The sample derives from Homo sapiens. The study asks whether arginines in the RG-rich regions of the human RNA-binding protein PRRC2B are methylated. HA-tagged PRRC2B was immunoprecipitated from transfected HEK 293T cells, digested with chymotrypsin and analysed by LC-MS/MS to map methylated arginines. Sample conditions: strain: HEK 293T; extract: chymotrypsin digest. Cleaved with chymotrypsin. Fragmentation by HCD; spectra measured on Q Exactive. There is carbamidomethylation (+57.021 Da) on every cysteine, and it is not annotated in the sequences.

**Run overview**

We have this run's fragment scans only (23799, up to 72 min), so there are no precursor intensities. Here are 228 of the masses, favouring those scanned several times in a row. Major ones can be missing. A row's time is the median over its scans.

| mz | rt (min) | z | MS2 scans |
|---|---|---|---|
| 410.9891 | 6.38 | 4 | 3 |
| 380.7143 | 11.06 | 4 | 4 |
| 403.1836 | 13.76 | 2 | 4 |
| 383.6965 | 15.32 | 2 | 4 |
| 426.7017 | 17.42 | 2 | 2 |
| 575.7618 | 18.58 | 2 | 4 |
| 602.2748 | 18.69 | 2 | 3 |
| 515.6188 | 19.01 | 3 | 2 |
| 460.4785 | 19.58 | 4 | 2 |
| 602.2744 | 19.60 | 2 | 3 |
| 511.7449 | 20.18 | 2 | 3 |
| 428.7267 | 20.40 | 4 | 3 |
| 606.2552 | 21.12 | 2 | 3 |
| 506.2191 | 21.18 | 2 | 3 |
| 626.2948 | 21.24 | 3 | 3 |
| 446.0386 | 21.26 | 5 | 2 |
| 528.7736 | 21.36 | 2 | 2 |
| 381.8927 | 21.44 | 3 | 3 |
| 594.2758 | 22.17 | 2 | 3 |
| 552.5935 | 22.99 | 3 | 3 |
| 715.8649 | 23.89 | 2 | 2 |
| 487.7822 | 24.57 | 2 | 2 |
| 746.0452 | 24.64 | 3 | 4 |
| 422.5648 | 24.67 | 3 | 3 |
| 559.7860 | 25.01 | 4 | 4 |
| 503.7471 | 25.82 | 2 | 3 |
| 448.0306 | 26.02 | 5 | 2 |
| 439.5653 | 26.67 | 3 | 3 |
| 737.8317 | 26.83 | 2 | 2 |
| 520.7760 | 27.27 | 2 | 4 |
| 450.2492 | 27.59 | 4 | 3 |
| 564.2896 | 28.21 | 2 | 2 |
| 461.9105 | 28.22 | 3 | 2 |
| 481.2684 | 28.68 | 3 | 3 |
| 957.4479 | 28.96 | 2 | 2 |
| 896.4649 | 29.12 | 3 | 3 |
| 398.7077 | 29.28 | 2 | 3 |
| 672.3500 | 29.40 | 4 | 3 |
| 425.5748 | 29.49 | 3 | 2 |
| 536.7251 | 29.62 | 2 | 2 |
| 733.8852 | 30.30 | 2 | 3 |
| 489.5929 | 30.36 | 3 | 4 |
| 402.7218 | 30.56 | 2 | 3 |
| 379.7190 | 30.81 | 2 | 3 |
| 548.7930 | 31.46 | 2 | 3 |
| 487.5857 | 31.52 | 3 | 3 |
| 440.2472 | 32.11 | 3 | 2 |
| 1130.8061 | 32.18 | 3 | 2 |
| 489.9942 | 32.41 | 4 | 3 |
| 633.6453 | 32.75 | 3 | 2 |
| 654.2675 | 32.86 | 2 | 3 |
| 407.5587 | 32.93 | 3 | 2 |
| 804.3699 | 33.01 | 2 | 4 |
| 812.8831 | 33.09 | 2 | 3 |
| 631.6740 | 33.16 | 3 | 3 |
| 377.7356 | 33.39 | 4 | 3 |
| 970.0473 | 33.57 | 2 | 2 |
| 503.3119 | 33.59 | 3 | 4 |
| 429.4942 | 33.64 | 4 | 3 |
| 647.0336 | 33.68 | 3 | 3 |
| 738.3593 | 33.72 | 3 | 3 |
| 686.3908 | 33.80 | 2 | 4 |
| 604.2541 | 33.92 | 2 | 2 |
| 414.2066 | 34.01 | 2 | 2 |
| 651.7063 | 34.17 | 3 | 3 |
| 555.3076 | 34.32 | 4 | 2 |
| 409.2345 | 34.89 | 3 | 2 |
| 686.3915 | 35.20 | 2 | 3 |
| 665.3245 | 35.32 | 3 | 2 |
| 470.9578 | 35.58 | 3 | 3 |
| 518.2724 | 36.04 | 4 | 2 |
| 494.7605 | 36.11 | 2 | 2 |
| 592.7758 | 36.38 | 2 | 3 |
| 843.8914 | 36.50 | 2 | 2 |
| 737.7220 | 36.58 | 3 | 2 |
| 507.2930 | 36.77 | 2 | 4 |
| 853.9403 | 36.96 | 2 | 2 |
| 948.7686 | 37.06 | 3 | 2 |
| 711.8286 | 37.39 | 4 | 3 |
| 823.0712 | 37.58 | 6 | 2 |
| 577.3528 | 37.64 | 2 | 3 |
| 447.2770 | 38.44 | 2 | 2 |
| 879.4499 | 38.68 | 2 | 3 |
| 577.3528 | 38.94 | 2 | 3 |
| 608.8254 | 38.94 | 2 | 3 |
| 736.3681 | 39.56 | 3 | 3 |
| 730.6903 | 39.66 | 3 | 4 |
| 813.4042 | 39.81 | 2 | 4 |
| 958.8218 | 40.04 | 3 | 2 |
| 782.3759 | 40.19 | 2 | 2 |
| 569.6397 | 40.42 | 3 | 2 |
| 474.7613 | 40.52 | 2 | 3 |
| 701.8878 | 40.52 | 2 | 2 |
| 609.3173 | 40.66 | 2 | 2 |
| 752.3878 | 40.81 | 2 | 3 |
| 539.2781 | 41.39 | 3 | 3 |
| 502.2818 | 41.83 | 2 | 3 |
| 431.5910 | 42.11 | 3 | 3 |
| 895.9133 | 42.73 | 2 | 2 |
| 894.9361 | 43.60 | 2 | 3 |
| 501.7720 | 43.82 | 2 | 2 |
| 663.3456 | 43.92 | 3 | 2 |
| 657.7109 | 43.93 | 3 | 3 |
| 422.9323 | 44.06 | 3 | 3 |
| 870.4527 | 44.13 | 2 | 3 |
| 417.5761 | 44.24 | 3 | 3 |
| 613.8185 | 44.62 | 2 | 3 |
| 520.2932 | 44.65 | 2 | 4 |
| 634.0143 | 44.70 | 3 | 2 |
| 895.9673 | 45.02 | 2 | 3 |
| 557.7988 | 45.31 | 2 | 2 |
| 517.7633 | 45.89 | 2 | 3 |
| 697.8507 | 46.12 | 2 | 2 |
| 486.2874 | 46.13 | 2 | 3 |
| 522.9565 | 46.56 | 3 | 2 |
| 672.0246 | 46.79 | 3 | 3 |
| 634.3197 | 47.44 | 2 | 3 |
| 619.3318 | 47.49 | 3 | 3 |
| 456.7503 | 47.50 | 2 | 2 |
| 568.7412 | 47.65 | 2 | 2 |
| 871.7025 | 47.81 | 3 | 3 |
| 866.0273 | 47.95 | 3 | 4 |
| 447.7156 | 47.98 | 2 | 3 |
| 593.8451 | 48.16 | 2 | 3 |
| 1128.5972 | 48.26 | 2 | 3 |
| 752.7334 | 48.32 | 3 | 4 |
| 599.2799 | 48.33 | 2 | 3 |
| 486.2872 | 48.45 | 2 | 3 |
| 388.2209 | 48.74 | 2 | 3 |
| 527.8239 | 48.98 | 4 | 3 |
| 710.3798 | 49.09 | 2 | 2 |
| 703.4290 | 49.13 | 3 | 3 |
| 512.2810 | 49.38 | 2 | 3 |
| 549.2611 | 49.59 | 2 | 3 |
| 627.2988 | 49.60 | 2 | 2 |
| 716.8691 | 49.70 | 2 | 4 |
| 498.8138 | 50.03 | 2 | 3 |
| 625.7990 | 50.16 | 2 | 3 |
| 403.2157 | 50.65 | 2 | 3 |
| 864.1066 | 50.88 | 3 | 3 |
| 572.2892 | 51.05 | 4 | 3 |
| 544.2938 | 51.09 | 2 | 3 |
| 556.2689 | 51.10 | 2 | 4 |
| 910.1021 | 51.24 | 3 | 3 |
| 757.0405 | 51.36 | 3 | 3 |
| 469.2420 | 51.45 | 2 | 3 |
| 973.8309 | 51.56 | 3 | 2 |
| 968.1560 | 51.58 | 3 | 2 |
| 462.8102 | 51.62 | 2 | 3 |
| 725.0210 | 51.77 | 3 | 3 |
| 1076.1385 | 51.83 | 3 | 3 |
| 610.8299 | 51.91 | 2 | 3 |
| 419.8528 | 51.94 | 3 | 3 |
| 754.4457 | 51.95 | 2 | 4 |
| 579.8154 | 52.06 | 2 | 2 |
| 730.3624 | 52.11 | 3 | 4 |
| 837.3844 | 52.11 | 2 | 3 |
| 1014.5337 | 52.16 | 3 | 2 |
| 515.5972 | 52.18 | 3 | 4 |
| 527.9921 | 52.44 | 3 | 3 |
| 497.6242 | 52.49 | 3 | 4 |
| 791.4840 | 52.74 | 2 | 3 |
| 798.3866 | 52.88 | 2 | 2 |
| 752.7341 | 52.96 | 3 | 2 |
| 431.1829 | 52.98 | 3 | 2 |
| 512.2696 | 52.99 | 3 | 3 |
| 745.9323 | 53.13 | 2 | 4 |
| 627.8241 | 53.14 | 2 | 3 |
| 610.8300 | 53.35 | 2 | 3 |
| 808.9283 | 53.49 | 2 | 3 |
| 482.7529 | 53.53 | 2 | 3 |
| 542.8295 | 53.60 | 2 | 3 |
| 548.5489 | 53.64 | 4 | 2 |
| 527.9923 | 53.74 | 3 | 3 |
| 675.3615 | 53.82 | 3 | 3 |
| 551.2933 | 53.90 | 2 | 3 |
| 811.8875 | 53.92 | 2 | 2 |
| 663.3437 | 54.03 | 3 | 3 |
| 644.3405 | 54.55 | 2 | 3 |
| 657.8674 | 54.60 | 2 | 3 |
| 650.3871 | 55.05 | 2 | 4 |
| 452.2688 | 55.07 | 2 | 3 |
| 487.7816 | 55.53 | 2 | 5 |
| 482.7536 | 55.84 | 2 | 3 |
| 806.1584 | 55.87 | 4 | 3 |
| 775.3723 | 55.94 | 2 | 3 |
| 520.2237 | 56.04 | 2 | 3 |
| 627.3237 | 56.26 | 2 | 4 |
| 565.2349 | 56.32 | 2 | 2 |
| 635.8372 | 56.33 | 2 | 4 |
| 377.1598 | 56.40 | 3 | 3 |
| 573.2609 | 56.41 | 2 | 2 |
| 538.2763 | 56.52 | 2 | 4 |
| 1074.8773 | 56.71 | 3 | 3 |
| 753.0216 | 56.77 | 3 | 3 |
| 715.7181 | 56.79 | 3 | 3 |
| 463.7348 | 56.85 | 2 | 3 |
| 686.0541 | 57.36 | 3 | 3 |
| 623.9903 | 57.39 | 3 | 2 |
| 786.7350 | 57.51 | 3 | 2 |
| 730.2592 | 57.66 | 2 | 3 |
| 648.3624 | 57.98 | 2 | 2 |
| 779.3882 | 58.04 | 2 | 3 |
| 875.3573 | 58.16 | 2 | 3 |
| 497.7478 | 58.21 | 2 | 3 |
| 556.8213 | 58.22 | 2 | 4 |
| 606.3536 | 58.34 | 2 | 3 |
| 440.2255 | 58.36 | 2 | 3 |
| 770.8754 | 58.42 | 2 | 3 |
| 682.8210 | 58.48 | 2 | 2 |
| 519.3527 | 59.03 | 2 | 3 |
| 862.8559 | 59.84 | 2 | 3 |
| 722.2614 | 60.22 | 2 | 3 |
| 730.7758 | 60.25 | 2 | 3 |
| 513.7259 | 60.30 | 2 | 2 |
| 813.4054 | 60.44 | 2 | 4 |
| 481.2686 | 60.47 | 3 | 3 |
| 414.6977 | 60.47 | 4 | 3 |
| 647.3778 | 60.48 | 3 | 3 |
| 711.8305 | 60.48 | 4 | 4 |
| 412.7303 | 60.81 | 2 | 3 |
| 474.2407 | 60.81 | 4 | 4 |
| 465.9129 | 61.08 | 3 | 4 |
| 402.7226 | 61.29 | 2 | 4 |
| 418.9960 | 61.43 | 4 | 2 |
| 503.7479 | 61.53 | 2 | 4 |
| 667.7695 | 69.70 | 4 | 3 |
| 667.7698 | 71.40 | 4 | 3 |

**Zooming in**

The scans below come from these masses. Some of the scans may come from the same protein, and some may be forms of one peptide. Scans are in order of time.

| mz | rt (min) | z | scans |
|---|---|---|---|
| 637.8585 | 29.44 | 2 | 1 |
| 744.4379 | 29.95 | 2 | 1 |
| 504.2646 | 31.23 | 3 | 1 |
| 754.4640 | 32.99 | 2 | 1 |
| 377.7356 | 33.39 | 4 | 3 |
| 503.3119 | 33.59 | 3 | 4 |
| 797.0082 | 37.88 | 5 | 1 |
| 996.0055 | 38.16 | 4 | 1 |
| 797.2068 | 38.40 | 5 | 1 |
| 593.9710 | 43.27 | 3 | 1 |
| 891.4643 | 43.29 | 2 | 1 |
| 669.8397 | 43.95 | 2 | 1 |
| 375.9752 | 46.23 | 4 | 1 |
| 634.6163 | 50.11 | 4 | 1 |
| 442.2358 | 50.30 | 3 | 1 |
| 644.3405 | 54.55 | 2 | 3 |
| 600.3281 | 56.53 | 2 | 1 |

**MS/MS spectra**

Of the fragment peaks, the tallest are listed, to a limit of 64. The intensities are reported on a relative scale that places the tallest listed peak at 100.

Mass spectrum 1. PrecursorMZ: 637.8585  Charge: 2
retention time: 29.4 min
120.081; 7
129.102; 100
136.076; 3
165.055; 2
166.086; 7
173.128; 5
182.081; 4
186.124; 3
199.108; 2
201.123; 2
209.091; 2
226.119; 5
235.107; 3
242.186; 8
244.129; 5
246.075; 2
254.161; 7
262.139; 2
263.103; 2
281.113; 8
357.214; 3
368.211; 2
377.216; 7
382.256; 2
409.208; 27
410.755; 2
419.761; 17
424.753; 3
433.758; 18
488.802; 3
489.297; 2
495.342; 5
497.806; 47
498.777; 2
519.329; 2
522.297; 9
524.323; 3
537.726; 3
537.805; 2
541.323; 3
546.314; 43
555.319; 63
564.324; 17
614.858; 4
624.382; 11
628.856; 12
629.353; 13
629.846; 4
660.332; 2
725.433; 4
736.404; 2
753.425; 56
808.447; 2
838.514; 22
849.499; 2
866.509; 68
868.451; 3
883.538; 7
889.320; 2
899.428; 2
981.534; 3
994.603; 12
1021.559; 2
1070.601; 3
Interpretation: PRKIEEIKDF
How sure: high, 99%
Protein: Large ribosomal subunit protein eL38 (RPL38, P63173)
Assignments:
120.081: Imm-F
166.086: y1
242.186: int(KI)
244.129: int(KD)
254.161: b2
263.103: y2-H2O
281.113: y2
357.214: int(IKD)
368.211: b6-H2O^2
377.216: b6^2
382.256: b3
409.208: y3
424.753: b7-H2O^2
433.758: b7^2
488.802: b8-H2O^2
489.297: b8-NH3^2
495.342: b4
497.806: b8^2
522.297: y4
546.314: b9-H2O^2
555.319: b9^2
624.382: b5
628.856: prec-H2O^2
629.353: prec-H2O^2 13C
725.433: a6
736.404: b6-NH3
753.425: b6
838.514: a7
866.509: b7
994.603: b8
1021.559: y8

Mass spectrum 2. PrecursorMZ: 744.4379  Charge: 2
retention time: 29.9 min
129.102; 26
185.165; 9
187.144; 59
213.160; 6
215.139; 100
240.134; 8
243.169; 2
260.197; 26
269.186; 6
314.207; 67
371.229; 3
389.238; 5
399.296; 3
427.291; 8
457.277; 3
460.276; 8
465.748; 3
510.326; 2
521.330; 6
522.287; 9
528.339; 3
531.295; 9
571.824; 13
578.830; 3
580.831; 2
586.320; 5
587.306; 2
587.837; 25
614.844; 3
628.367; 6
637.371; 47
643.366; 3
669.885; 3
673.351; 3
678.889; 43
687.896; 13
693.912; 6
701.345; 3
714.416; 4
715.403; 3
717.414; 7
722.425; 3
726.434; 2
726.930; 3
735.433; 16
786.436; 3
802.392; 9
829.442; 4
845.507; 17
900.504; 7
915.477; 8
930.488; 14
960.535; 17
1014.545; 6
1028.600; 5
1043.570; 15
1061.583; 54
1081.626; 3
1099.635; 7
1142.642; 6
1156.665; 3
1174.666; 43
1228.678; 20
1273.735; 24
Interpretation: TLVITDKEKAEKL
How sure: high, 99%
Protein: Large ribosomal subunit protein eL38 (RPL38, P63173)
Assignments:
185.165: int(LV-CO)
187.144: a2
213.160: int(LV)
215.139: b2
243.169: y2-NH3
260.197: y2
314.207: b3
371.229: y3-H2O
389.238: y3
399.296: a4
427.291: b4
457.277: int(KEKA)
460.276: y4
510.326: b5-H2O
522.287: y9-H2O^2
528.339: b5
531.295: y9^2
578.830: y10-H2O^2
587.837: y10^2
614.844: b11^2
628.367: y11-H2O^2
637.371: y11^2
643.366: b6
669.885: b12-H2O^2
678.889: b12^2
693.912: y12^2
717.414: y6
735.433: prec-H2O^2
845.507: y7
900.504: b8
960.535: y8
1028.600: b9
1043.570: y9-H2O
1061.583: y9
1081.626: b10-H2O
1099.635: b10
1156.665: y10-H2O
1174.666: y10
1228.678: b11
1273.735: y11

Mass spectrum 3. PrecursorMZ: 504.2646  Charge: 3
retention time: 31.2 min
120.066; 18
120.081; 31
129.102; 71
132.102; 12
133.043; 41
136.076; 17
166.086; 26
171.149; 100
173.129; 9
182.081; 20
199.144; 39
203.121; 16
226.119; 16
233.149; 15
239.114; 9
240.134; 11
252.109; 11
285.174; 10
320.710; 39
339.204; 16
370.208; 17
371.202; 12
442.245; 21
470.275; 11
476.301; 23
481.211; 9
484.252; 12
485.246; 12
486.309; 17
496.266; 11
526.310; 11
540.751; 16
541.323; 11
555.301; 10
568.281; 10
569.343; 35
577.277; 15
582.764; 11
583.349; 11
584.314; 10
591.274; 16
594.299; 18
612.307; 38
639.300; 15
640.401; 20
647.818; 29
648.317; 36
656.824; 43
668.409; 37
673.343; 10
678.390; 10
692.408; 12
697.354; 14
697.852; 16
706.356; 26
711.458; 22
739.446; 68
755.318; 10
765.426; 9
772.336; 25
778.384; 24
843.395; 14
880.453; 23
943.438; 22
Interpretation: none found

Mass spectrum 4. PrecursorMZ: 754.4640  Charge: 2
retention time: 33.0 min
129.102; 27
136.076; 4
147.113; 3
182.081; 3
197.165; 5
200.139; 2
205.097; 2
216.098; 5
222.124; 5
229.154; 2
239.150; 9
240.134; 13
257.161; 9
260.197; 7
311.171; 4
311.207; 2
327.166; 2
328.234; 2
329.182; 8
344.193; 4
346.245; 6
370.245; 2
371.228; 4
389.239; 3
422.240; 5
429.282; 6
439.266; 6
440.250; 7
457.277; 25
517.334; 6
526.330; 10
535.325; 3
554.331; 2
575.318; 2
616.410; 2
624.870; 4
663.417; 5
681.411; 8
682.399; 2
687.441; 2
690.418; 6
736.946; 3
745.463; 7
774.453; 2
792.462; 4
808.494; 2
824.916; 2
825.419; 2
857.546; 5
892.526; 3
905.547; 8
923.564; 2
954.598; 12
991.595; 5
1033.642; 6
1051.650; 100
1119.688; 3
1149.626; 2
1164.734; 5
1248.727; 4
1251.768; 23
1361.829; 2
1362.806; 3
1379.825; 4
Interpretation: KQSLPPGLAVKELK
How sure: high, 99%
Protein: Large ribosomal subunit protein eL38 (RPL38, P63173)
Assignments:
129.102: y1-H2O
147.113: y1
216.098: int(QS)
239.150: b2-H2O
240.134: b2-NH3
257.161: b2
260.197: y2
311.171: int(QSL-H2O)
327.166: b3-NH3
329.182: int(QSL)
344.193: b3
371.228: y3-H2O
389.239: y3
429.282: a4
439.266: b4-H2O
440.250: b4-NH3
457.277: b4
517.334: y4
526.330: y10^2
535.325: int(PPGLAV)
554.331: b5
624.870: b12^2
681.411: b13^2
687.441: y6
690.418: y13^2
745.463: prec-H2O^2
857.546: y8
892.526: b9
954.598: y9
991.595: b10
1033.642: y10-H2O
1051.650: y10
1119.688: b11
1164.734: y11
1248.727: b12
1251.768: y12
1362.806: y13-NH3
1379.825: y13

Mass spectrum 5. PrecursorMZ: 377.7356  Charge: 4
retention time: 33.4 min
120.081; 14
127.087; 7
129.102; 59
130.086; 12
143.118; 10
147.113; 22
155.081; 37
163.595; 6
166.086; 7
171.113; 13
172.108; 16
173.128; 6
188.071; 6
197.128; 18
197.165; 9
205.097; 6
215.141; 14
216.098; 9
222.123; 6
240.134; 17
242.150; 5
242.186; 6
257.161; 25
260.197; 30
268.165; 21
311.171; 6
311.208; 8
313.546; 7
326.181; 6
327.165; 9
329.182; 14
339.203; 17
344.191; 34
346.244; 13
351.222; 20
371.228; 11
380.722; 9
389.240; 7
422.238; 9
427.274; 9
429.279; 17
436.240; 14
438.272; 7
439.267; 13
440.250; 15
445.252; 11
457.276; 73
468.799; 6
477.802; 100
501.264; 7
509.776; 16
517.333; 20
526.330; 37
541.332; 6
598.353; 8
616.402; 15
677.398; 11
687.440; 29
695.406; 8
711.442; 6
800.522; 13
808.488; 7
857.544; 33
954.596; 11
Same neutral mass as scan 4, at another charge and at about the same time. Recurring here: scan 4's y1, y2, y3, y4, y6, y8, y9 and y10^2.
Interpretation: KQSLPPGLAVKELK
How sure: high, 99%
Protein: Large ribosomal subunit protein eL38 (RPL38, P63173)
Assignments:
120.081: b2-H2O^2
127.087: int(PG-CO)
129.102: y1-H2O
130.086: y1-NH3
143.118: int(GL-CO)
147.113: y1
155.081: int(PG)
163.595: b3-H2O^2
171.113: int(GL)
216.098: int(QS)
240.134: b2-NH3
242.150: int(GLA)
242.186: y2-H2O
257.161: b2
260.197: y2
268.165: int(PGL)
311.171: int(QSL-H2O)
326.181: b3-H2O
327.165: b3-NH3
329.182: int(QSL)
339.203: int(PGLA)
344.191: b3
351.222: y10^3
371.228: y3-H2O
389.240: y3
429.279: y8^2
438.272: int(PGLAV)
439.267: b4-H2O
440.250: b4-NH3
457.276: b4
468.799: y9-H2O^2
477.802: y9^2
517.333: y4
526.330: y10^2
616.402: y5
687.440: y6
800.522: y7
857.544: y8
954.596: y9

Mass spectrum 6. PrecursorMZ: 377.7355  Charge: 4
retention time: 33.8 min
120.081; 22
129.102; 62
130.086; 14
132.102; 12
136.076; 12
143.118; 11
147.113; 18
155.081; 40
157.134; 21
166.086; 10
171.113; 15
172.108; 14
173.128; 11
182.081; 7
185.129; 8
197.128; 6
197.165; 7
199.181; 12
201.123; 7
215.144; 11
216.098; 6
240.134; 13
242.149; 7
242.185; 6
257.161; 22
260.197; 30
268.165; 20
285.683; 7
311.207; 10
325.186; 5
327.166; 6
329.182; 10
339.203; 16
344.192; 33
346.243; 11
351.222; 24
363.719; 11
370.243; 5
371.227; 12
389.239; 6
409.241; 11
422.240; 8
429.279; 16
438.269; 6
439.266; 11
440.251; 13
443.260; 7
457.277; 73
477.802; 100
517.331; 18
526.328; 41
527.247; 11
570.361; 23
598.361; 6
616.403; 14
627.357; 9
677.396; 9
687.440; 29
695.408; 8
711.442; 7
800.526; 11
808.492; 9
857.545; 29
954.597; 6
The same precursor as scan 5 and at about the same time. The peaks in common include that scan's y6, y7, y8, y8^2, y9, y9^2, y10^2 and y10^3.
Interpretation: KQSLPPGLAVKELK
How sure: high, 99%
Protein: Large ribosomal subunit protein eL38 (RPL38, P63173)
Assignments:
120.081: b2-H2O^2
129.102: y1-H2O
130.086: y1-NH3
143.118: int(GL-CO)
147.113: y1
155.081: int(PG)
157.134: int(LA-CO)
171.113: int(GL)
173.128: int(SL-CO)
185.129: int(LA)
201.123: int(SL)
216.098: int(QS)
240.134: b2-NH3
242.149: int(GLA)
242.185: y2-H2O
257.161: b2
260.197: y2
268.165: int(PGL)
327.166: b3-NH3
329.182: int(QSL)
339.203: int(PGLA)
344.192: b3
351.222: y10^3
371.227: y3-H2O
389.239: y3
429.279: y8^2
438.269: int(PGLAV)
439.266: b4-H2O
440.251: b4-NH3
457.277: b4
477.802: y9^2
517.331: y4
526.328: y10^2
616.403: y5
687.440: y6
800.526: y7
857.545: y8
954.597: y9

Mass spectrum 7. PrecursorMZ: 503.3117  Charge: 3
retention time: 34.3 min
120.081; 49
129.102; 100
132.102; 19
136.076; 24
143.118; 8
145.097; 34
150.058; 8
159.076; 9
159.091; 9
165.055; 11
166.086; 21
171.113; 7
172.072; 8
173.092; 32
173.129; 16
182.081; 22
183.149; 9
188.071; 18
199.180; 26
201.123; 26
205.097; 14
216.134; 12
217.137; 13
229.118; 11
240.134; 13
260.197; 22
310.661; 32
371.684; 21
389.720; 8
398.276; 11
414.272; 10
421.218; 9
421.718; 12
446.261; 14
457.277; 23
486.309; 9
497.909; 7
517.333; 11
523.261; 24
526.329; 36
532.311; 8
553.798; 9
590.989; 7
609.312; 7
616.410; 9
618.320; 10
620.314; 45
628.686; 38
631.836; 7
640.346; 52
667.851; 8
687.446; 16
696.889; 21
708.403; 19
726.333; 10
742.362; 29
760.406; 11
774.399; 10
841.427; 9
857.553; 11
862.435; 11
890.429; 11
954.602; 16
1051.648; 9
The same neutral mass as scan 5, in a different charge state. Shared peaks include scan 5's b4, y2, y4, y5, y6, y8, y9 and y10^2.
Interpretation: KQSLPPGLAVKELK
How sure: high, 99%
Protein: Large ribosomal subunit protein eL38 (RPL38, P63173)
Assignments:
120.081: b2-H2O^2
129.102: y1-H2O
240.134: b2-NH3
260.197: y2
457.277: b4
517.333: y4
526.329: y10^2
616.410: y5
687.446: y6
708.403: b7
857.553: y8
954.602: y9
1051.648: y10

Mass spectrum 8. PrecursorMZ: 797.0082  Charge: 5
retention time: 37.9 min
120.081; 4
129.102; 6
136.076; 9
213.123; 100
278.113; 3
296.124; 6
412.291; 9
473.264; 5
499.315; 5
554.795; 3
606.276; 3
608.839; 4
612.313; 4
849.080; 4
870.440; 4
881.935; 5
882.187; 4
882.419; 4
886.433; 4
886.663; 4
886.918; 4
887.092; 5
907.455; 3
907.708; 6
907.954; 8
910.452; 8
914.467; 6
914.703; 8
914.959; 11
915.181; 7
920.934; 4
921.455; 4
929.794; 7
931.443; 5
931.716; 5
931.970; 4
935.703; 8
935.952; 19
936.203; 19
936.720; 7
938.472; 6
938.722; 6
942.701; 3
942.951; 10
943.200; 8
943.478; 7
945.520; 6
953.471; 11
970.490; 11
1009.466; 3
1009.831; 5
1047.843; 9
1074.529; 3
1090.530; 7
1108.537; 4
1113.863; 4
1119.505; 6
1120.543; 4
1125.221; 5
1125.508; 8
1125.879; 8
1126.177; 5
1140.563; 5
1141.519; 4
Interpretation: SVRPQTALEENETQKEVPQDQHLEAPADQSKGLLPP selected as M+1
How sure: low, 60%
Protein: Small ribosomal subunit protein mS23 (MRPS23, Q9Y3D9), if the peptide is right
Assignments:
213.123: y2
412.291: int(KGLL)
849.080: b22^3
929.794: b24^3
953.471: b25^3
970.490: b17^2
1047.843: b28^3
1074.529: b19-NH3^2
1090.530: b29^3
1140.563: b20^2

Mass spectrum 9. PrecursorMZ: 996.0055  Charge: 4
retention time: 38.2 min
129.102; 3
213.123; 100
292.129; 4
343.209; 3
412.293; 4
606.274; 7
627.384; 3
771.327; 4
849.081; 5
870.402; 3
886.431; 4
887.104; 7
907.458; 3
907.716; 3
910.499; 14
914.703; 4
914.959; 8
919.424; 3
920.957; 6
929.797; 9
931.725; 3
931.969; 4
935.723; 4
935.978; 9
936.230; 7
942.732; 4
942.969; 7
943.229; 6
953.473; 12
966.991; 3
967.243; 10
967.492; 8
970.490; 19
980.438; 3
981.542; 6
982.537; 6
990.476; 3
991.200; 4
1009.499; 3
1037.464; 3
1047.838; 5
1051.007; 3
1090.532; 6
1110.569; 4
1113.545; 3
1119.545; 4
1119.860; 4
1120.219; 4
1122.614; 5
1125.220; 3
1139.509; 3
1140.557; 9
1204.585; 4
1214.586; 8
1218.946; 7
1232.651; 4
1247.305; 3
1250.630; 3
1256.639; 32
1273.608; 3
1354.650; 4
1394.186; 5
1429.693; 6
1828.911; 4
Interpretation: SVRPQTALEENETQKEVPQDQHLEAPADQSKGLLPP selected as M+1
How sure: fairly high, 90%
Protein: Small ribosomal subunit protein mS23 (MRPS23, Q9Y3D9)
Assignments:
213.123: y2
343.209: b3
412.293: int(KGLL)
849.081: b22^3
920.957: b16^2
929.797: b24^3
953.473: b25^3
970.490: b17^2
982.537: b9
1009.499: b27^3
1047.838: b28^3
1090.532: b29^3
1119.545: b30^3
1122.614: y11
1140.557: b20^2
1204.585: b21^2
1218.946: b33^3
1256.639: b34^3
1354.650: b12
1394.186: b24^2
1429.693: b25^2

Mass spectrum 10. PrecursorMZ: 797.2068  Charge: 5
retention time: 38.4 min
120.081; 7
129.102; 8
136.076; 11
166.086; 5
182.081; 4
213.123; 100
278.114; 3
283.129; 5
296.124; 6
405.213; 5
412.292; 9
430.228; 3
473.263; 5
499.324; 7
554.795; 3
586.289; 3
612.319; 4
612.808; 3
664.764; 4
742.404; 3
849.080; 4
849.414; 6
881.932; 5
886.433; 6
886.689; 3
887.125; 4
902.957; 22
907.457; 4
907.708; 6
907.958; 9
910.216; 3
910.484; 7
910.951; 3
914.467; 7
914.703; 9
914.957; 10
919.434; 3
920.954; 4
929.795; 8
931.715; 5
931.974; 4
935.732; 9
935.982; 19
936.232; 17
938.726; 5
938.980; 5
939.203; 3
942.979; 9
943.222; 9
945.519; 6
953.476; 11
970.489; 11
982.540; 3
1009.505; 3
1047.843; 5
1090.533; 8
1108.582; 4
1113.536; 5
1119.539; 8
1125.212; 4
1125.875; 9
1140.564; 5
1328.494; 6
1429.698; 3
Interpretation: SVRPQTALEENETQKEVPQDQHLEAPADQSKGLLPP selected as M+2
How sure: fairly high, 90%
Protein: Small ribosomal subunit protein mS23 (MRPS23, Q9Y3D9)
Assignments:
213.123: y2
412.292: int(KGLL)
849.080: b22^3
849.414: b22^3 13C
920.954: b16^2
929.795: b24^3
953.476: b25^3
970.489: b17^2
982.540: b9
1009.505: b27^3
1047.843: b28^3
1090.533: b29^3
1119.539: b30^3
1140.564: b20^2
1429.698: b25^2

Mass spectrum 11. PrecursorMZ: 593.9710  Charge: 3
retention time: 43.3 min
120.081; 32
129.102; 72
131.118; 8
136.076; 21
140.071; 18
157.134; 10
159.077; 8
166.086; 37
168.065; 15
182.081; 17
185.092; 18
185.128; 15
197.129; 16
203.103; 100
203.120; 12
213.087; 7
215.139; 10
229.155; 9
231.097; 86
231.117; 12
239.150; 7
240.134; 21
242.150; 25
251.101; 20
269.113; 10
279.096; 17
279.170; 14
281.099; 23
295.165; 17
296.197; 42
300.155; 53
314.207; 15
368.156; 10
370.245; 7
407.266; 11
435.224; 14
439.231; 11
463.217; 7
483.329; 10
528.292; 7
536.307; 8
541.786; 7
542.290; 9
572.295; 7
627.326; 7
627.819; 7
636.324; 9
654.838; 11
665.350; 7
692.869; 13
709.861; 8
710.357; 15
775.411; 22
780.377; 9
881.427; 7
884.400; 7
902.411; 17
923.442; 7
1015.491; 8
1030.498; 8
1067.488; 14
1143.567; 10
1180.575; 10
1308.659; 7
Interpretation: TELQKLGETDEEKLF
How sure: high, 99%
Protein: Small ribosomal subunit protein mS23 (MRPS23, Q9Y3D9)
Assignments:
120.081: Imm-F
166.086: y1
203.103: a2
213.087: b2-H2O
231.097: b2
279.170: y2
300.155: int(LGE)
370.245: int(LQK)
407.266: y3
483.329: int(LQKL)
536.307: y4
654.838: y11^2
665.350: y5
709.861: y12-H2O^2
710.357: y12-NH3^2
775.411: y13^2
780.377: y6
881.427: y7
1067.488: y9
1180.575: y10
1308.659: y11

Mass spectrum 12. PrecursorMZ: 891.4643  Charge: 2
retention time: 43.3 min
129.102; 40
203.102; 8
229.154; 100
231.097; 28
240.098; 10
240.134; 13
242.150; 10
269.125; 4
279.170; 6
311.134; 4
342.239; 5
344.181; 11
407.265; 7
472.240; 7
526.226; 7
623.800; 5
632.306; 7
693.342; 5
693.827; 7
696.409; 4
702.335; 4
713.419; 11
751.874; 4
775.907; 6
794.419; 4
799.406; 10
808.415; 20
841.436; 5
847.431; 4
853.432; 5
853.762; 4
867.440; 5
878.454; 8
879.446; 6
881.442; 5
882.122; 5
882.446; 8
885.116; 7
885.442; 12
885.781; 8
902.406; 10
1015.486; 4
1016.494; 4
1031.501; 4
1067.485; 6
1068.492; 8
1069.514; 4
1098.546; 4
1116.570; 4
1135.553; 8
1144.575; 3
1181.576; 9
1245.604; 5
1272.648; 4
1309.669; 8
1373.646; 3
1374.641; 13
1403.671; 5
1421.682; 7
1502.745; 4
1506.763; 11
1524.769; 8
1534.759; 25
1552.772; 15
Interpretation: TELQKLGETDEEKLF selected as M+2
How sure: fairly high, 90%
Protein: Small ribosomal subunit protein mS23 (MRPS23, Q9Y3D9)
Assignments:
203.102: a2
231.097: b2
279.170: y2
344.181: b3
407.265: y3
472.240: b4
713.419: b6
799.406: b14-NH3^2
1067.485: y9
1068.492: y9 13C
1373.646: b12
1374.641: b12 13C

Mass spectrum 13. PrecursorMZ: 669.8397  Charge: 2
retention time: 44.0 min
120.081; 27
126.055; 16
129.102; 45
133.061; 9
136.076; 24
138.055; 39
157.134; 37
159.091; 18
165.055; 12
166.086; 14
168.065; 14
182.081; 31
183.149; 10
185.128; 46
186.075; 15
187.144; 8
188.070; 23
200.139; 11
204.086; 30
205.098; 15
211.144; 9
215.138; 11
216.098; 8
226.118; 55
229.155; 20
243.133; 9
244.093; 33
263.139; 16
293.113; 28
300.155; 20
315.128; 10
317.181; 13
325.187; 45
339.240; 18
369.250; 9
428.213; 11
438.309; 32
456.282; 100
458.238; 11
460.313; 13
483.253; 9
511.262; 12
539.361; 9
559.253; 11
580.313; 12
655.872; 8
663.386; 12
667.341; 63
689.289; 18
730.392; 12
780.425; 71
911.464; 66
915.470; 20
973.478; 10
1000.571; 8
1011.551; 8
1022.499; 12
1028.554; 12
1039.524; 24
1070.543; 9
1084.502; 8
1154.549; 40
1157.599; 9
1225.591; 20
Interpretation: LADQMISRIEY
How sure: high, 99%
Protein: Casein kinase I isoform delta (CSNK1D, P48730) (or a close relative)
Assignments:
136.076: Imm-Y
157.134: a2
182.081: y1
185.128: b2
215.138: int(IE-CO)
216.098: int(DQ-CO)
243.133: int(IE)
244.093: int(DQ)
293.113: y2-H2O
300.155: b3
315.128: int(ADQ)
428.213: b4
458.238: b8^2
511.262: y8-H2O^2
559.253: b5
580.313: y4
667.341: y5
780.425: y6
911.464: y7
915.470: b8
1022.499: y8-NH3
1028.554: b9
1039.524: y8
1154.549: y9
1157.599: b10
1225.591: y10

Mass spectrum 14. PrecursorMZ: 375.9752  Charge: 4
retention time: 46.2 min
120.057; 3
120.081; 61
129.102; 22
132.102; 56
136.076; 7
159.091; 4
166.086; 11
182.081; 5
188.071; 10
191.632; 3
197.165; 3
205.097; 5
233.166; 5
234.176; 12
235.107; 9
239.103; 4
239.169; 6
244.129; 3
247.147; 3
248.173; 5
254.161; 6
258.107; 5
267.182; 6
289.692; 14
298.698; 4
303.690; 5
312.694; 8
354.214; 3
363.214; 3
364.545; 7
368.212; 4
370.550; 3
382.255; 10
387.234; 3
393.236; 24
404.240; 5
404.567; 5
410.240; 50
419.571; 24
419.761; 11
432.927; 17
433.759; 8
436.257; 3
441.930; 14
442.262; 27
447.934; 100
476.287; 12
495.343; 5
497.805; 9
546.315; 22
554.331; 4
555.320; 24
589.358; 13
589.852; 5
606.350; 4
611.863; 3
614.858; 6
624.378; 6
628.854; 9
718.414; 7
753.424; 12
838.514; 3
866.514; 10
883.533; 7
Compared with scan 1, this peptide measures about 226.17 Da heavier. The peaks in common include that scan's b3, b4, b5, b6, b7, b7^2, b8^2 and b9^2.
Interpretation: PRKIEEIKDFLL
How sure: high, 99%
Protein: Large ribosomal subunit protein eL38 (RPL38, P63173)
Assignments:
120.081: Imm-F
132.102: y1
191.632: b3^2
239.169: b4-H2O^2
248.173: b4^2
254.161: b2
303.690: b5-H2O^2
312.694: b5^2
368.212: b6-H2O^2
370.550: b9^3
382.255: b3
419.571: b10^3
433.759: b7^2
495.343: b4
497.805: b8^2
546.315: b9-H2O^2
555.320: b9^2
624.378: b5
628.854: b10^2
753.424: b6
838.514: a7
866.514: b7

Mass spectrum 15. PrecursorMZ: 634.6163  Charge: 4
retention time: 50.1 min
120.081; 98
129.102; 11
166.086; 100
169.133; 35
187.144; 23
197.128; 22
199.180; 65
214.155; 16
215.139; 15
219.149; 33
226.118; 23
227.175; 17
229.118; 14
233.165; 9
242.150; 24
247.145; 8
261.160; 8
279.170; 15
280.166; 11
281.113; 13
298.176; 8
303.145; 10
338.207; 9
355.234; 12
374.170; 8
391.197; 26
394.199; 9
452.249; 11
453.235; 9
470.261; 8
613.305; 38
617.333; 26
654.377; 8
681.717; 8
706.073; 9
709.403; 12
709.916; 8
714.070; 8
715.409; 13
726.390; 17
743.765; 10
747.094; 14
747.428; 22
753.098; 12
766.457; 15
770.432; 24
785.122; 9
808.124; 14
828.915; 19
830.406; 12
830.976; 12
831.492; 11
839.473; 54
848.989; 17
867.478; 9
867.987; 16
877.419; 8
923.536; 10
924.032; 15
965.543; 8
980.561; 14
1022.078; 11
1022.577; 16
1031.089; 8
Interpretation: LLGRVGQDPVLRQVEGKNPVTIF
How sure: fairly high, 90%
Assignments:
120.081: Imm-F
166.086: y1
199.180: a2
227.175: b2
261.160: y2-H2O
279.170: y2
280.166: int(PVT-H2O)
298.176: int(PVT)
753.098: b21^3
766.457: b14^2
770.432: y21^3
808.124: y22^3
830.976: b15^2
839.473: b8
848.989: y15^2
923.536: b17^2
924.032: b17^2 13C
980.561: b18^2

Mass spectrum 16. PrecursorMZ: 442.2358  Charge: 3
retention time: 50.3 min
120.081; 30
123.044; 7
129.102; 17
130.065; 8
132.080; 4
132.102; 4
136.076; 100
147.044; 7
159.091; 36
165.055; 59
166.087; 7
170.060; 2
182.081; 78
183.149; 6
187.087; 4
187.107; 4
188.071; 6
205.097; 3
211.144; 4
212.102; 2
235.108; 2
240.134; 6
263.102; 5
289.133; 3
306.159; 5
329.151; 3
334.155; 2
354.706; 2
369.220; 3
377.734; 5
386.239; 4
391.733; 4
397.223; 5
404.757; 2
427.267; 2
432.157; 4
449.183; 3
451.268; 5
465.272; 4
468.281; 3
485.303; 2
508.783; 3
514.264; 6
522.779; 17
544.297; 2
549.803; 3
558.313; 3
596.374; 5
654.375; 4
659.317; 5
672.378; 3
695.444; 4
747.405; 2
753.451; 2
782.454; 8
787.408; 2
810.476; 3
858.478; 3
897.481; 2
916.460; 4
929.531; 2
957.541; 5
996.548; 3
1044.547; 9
Interpretation: KEKPLWFDVY
How sure: high, 99%
Protein: Small ribosomal subunit protein mS23 (MRPS23, Q9Y3D9)
Assignments:
120.081: Imm-F
136.076: Imm-Y
159.091: Imm-W
182.081: y1
183.149: int(PL-CO)
211.144: int(PL)
235.108: int(FD-CO)
240.134: b2-H2O
263.102: int(FD)
306.159: int(WF-CO)
334.155: int(WF)
369.220: b3-NH3
386.239: b3
391.733: b6^2
397.223: int(PLW)
449.183: int(WFD)
465.272: b7^2
468.281: int(EKPL)
514.264: b8-NH3^2
522.779: b8^2
596.374: b5
659.317: int(PLWFD)
782.454: b6
929.531: b7
1044.547: b8

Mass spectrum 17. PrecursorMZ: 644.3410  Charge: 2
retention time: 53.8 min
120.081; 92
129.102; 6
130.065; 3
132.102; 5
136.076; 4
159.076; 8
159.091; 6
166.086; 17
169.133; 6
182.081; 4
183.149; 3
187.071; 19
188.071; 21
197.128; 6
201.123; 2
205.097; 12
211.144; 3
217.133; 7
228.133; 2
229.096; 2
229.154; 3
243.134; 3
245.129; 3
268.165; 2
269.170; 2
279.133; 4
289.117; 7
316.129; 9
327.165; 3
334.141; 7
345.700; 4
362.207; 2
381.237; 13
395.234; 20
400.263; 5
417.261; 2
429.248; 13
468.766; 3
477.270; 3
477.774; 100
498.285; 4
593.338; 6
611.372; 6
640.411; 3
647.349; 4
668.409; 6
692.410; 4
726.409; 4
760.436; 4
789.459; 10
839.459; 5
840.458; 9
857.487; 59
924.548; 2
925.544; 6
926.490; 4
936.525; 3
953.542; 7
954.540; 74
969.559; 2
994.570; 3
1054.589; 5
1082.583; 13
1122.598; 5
Interpretation: DAFPPLREPVF
How sure: high, 99%
Protein: Small ribosomal subunit protein mS23 (MRPS23, Q9Y3D9)
Assignments:
120.081: Imm-F
159.076: a2
166.086: y1
169.133: int(PV-CO)
183.149: int(PL-CO)
187.071: b2
197.128: int(PV)
211.144: int(PL)
217.133: int(FP-CO)
245.129: int(FP)
316.129: b3-H2O
334.141: b3
362.207: y3
429.248: y7^2
468.766: y8-H2O^2
477.774: y8^2
593.338: int(PPLRE)
647.349: y5
692.410: int(PLREPV)
760.436: y6
840.458: y7-NH3
857.487: y7
936.525: y8-H2O
954.540: y8
1122.598: b10

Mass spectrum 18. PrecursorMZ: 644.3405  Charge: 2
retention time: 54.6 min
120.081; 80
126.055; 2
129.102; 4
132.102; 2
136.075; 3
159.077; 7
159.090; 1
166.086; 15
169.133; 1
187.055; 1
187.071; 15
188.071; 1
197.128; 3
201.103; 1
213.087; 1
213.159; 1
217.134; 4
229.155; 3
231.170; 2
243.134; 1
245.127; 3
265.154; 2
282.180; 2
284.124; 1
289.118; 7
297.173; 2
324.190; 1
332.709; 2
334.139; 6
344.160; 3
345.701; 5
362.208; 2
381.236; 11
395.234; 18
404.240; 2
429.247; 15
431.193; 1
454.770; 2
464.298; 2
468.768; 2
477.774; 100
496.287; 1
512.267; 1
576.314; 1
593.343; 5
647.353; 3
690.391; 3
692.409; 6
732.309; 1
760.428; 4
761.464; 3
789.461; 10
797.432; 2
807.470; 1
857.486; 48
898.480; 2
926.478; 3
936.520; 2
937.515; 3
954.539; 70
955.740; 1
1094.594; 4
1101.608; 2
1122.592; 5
Same precursor as scan 17. Shared peaks include that scan's y1, y3, y5, y6, y7, y7^2, y8 and y8^2.
Interpretation: DAFPPLREPVF
How sure: high, 99%
Protein: Small ribosomal subunit protein mS23 (MRPS23, Q9Y3D9)
Assignments:
120.081: Imm-F
159.077: a2
166.086: y1
169.133: int(PV-CO)
187.071: b2
197.128: int(PV)
217.134: int(FP-CO)
245.127: int(FP)
265.154: y2
334.139: b3
362.208: y3
429.247: y7^2
431.193: b4
464.298: int(PPLR)
468.768: y8-H2O^2
477.774: y8^2
496.287: int(PLRE)
512.267: b9^2
593.343: int(PPLRE)
647.353: y5
690.391: int(PPLREP)
692.409: int(PLREPV)
760.428: y6
797.432: b7
857.486: y7
898.480: a8
926.478: b8
937.515: y8-NH3
954.539: y8
1094.594: a10
1101.608: y9
1122.592: b10

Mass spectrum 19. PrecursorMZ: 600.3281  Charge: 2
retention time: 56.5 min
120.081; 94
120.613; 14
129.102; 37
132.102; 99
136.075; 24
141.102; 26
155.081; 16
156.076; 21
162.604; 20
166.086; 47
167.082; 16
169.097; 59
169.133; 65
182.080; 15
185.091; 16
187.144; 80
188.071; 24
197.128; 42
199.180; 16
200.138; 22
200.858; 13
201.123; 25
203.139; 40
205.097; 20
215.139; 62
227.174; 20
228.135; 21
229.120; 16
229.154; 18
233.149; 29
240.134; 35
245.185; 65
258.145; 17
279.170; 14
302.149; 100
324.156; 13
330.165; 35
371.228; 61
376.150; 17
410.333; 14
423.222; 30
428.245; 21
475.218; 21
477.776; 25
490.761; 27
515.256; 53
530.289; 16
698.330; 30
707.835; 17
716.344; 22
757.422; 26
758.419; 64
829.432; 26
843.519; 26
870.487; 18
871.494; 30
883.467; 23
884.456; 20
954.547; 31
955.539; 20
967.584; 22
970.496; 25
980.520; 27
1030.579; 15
Interpretation: unknown

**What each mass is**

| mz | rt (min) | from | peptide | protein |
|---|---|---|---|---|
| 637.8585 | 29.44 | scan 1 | PRKIEEIKDF | RPL38 |
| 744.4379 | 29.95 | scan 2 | TLVITDKEKAEKL | RPL38 |
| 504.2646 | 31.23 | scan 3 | unknown | - |
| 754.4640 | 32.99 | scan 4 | KQSLPPGLAVKELK | RPL38 |
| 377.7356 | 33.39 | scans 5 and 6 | KQSLPPGLAVKELK | RPL38 |
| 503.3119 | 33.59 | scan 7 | KQSLPPGLAVKELK | RPL38 |
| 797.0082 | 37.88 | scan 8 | SVRPQTALEENETQKEVPQDQHLEAPADQSKGLLPP selected as M+1 (uncertain) | MRPS23, if the peptide is right |
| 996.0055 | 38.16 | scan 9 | SVRPQTALEENETQKEVPQDQHLEAPADQSKGLLPP selected as M+1 | MRPS23 |
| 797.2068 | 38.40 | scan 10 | SVRPQTALEENETQKEVPQDQHLEAPADQSKGLLPP selected as M+2 | MRPS23 |
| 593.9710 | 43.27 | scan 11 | TELQKLGETDEEKLF | MRPS23 |
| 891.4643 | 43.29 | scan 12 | TELQKLGETDEEKLF selected as M+2 | MRPS23 |
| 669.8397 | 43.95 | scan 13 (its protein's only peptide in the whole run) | LADQMISRIEY | CSNK1D (or a close relative) (rests on one peptide) |
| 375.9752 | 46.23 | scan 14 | PRKIEEIKDFLL | RPL38 |
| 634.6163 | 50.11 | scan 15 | LLGRVGQDPVLRQVEGKNPVTIF | - |
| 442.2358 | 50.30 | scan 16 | KEKPLWFDVY | MRPS23 |
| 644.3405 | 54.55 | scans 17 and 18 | DAFPPLREPVF | MRPS23 |
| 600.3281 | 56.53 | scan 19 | unknown | - |

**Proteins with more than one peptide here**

- Scans 1, 2, 4, 5, 6, 7 and 14: 4 peptides of Large ribosomal subunit protein eL38 (RPL38, P63173). These scans cover residues 2-13 and 44-70 of its 70 residues.
- Scans 9, 10, 11, 12, 16, 17 and 18: 4 peptides of Small ribosomal subunit protein mS23 (MRPS23, Q9Y3D9). These scans cover residues 26-46, 104-118 and 155-190 of its 190 residues. Scan 8 may belong here too.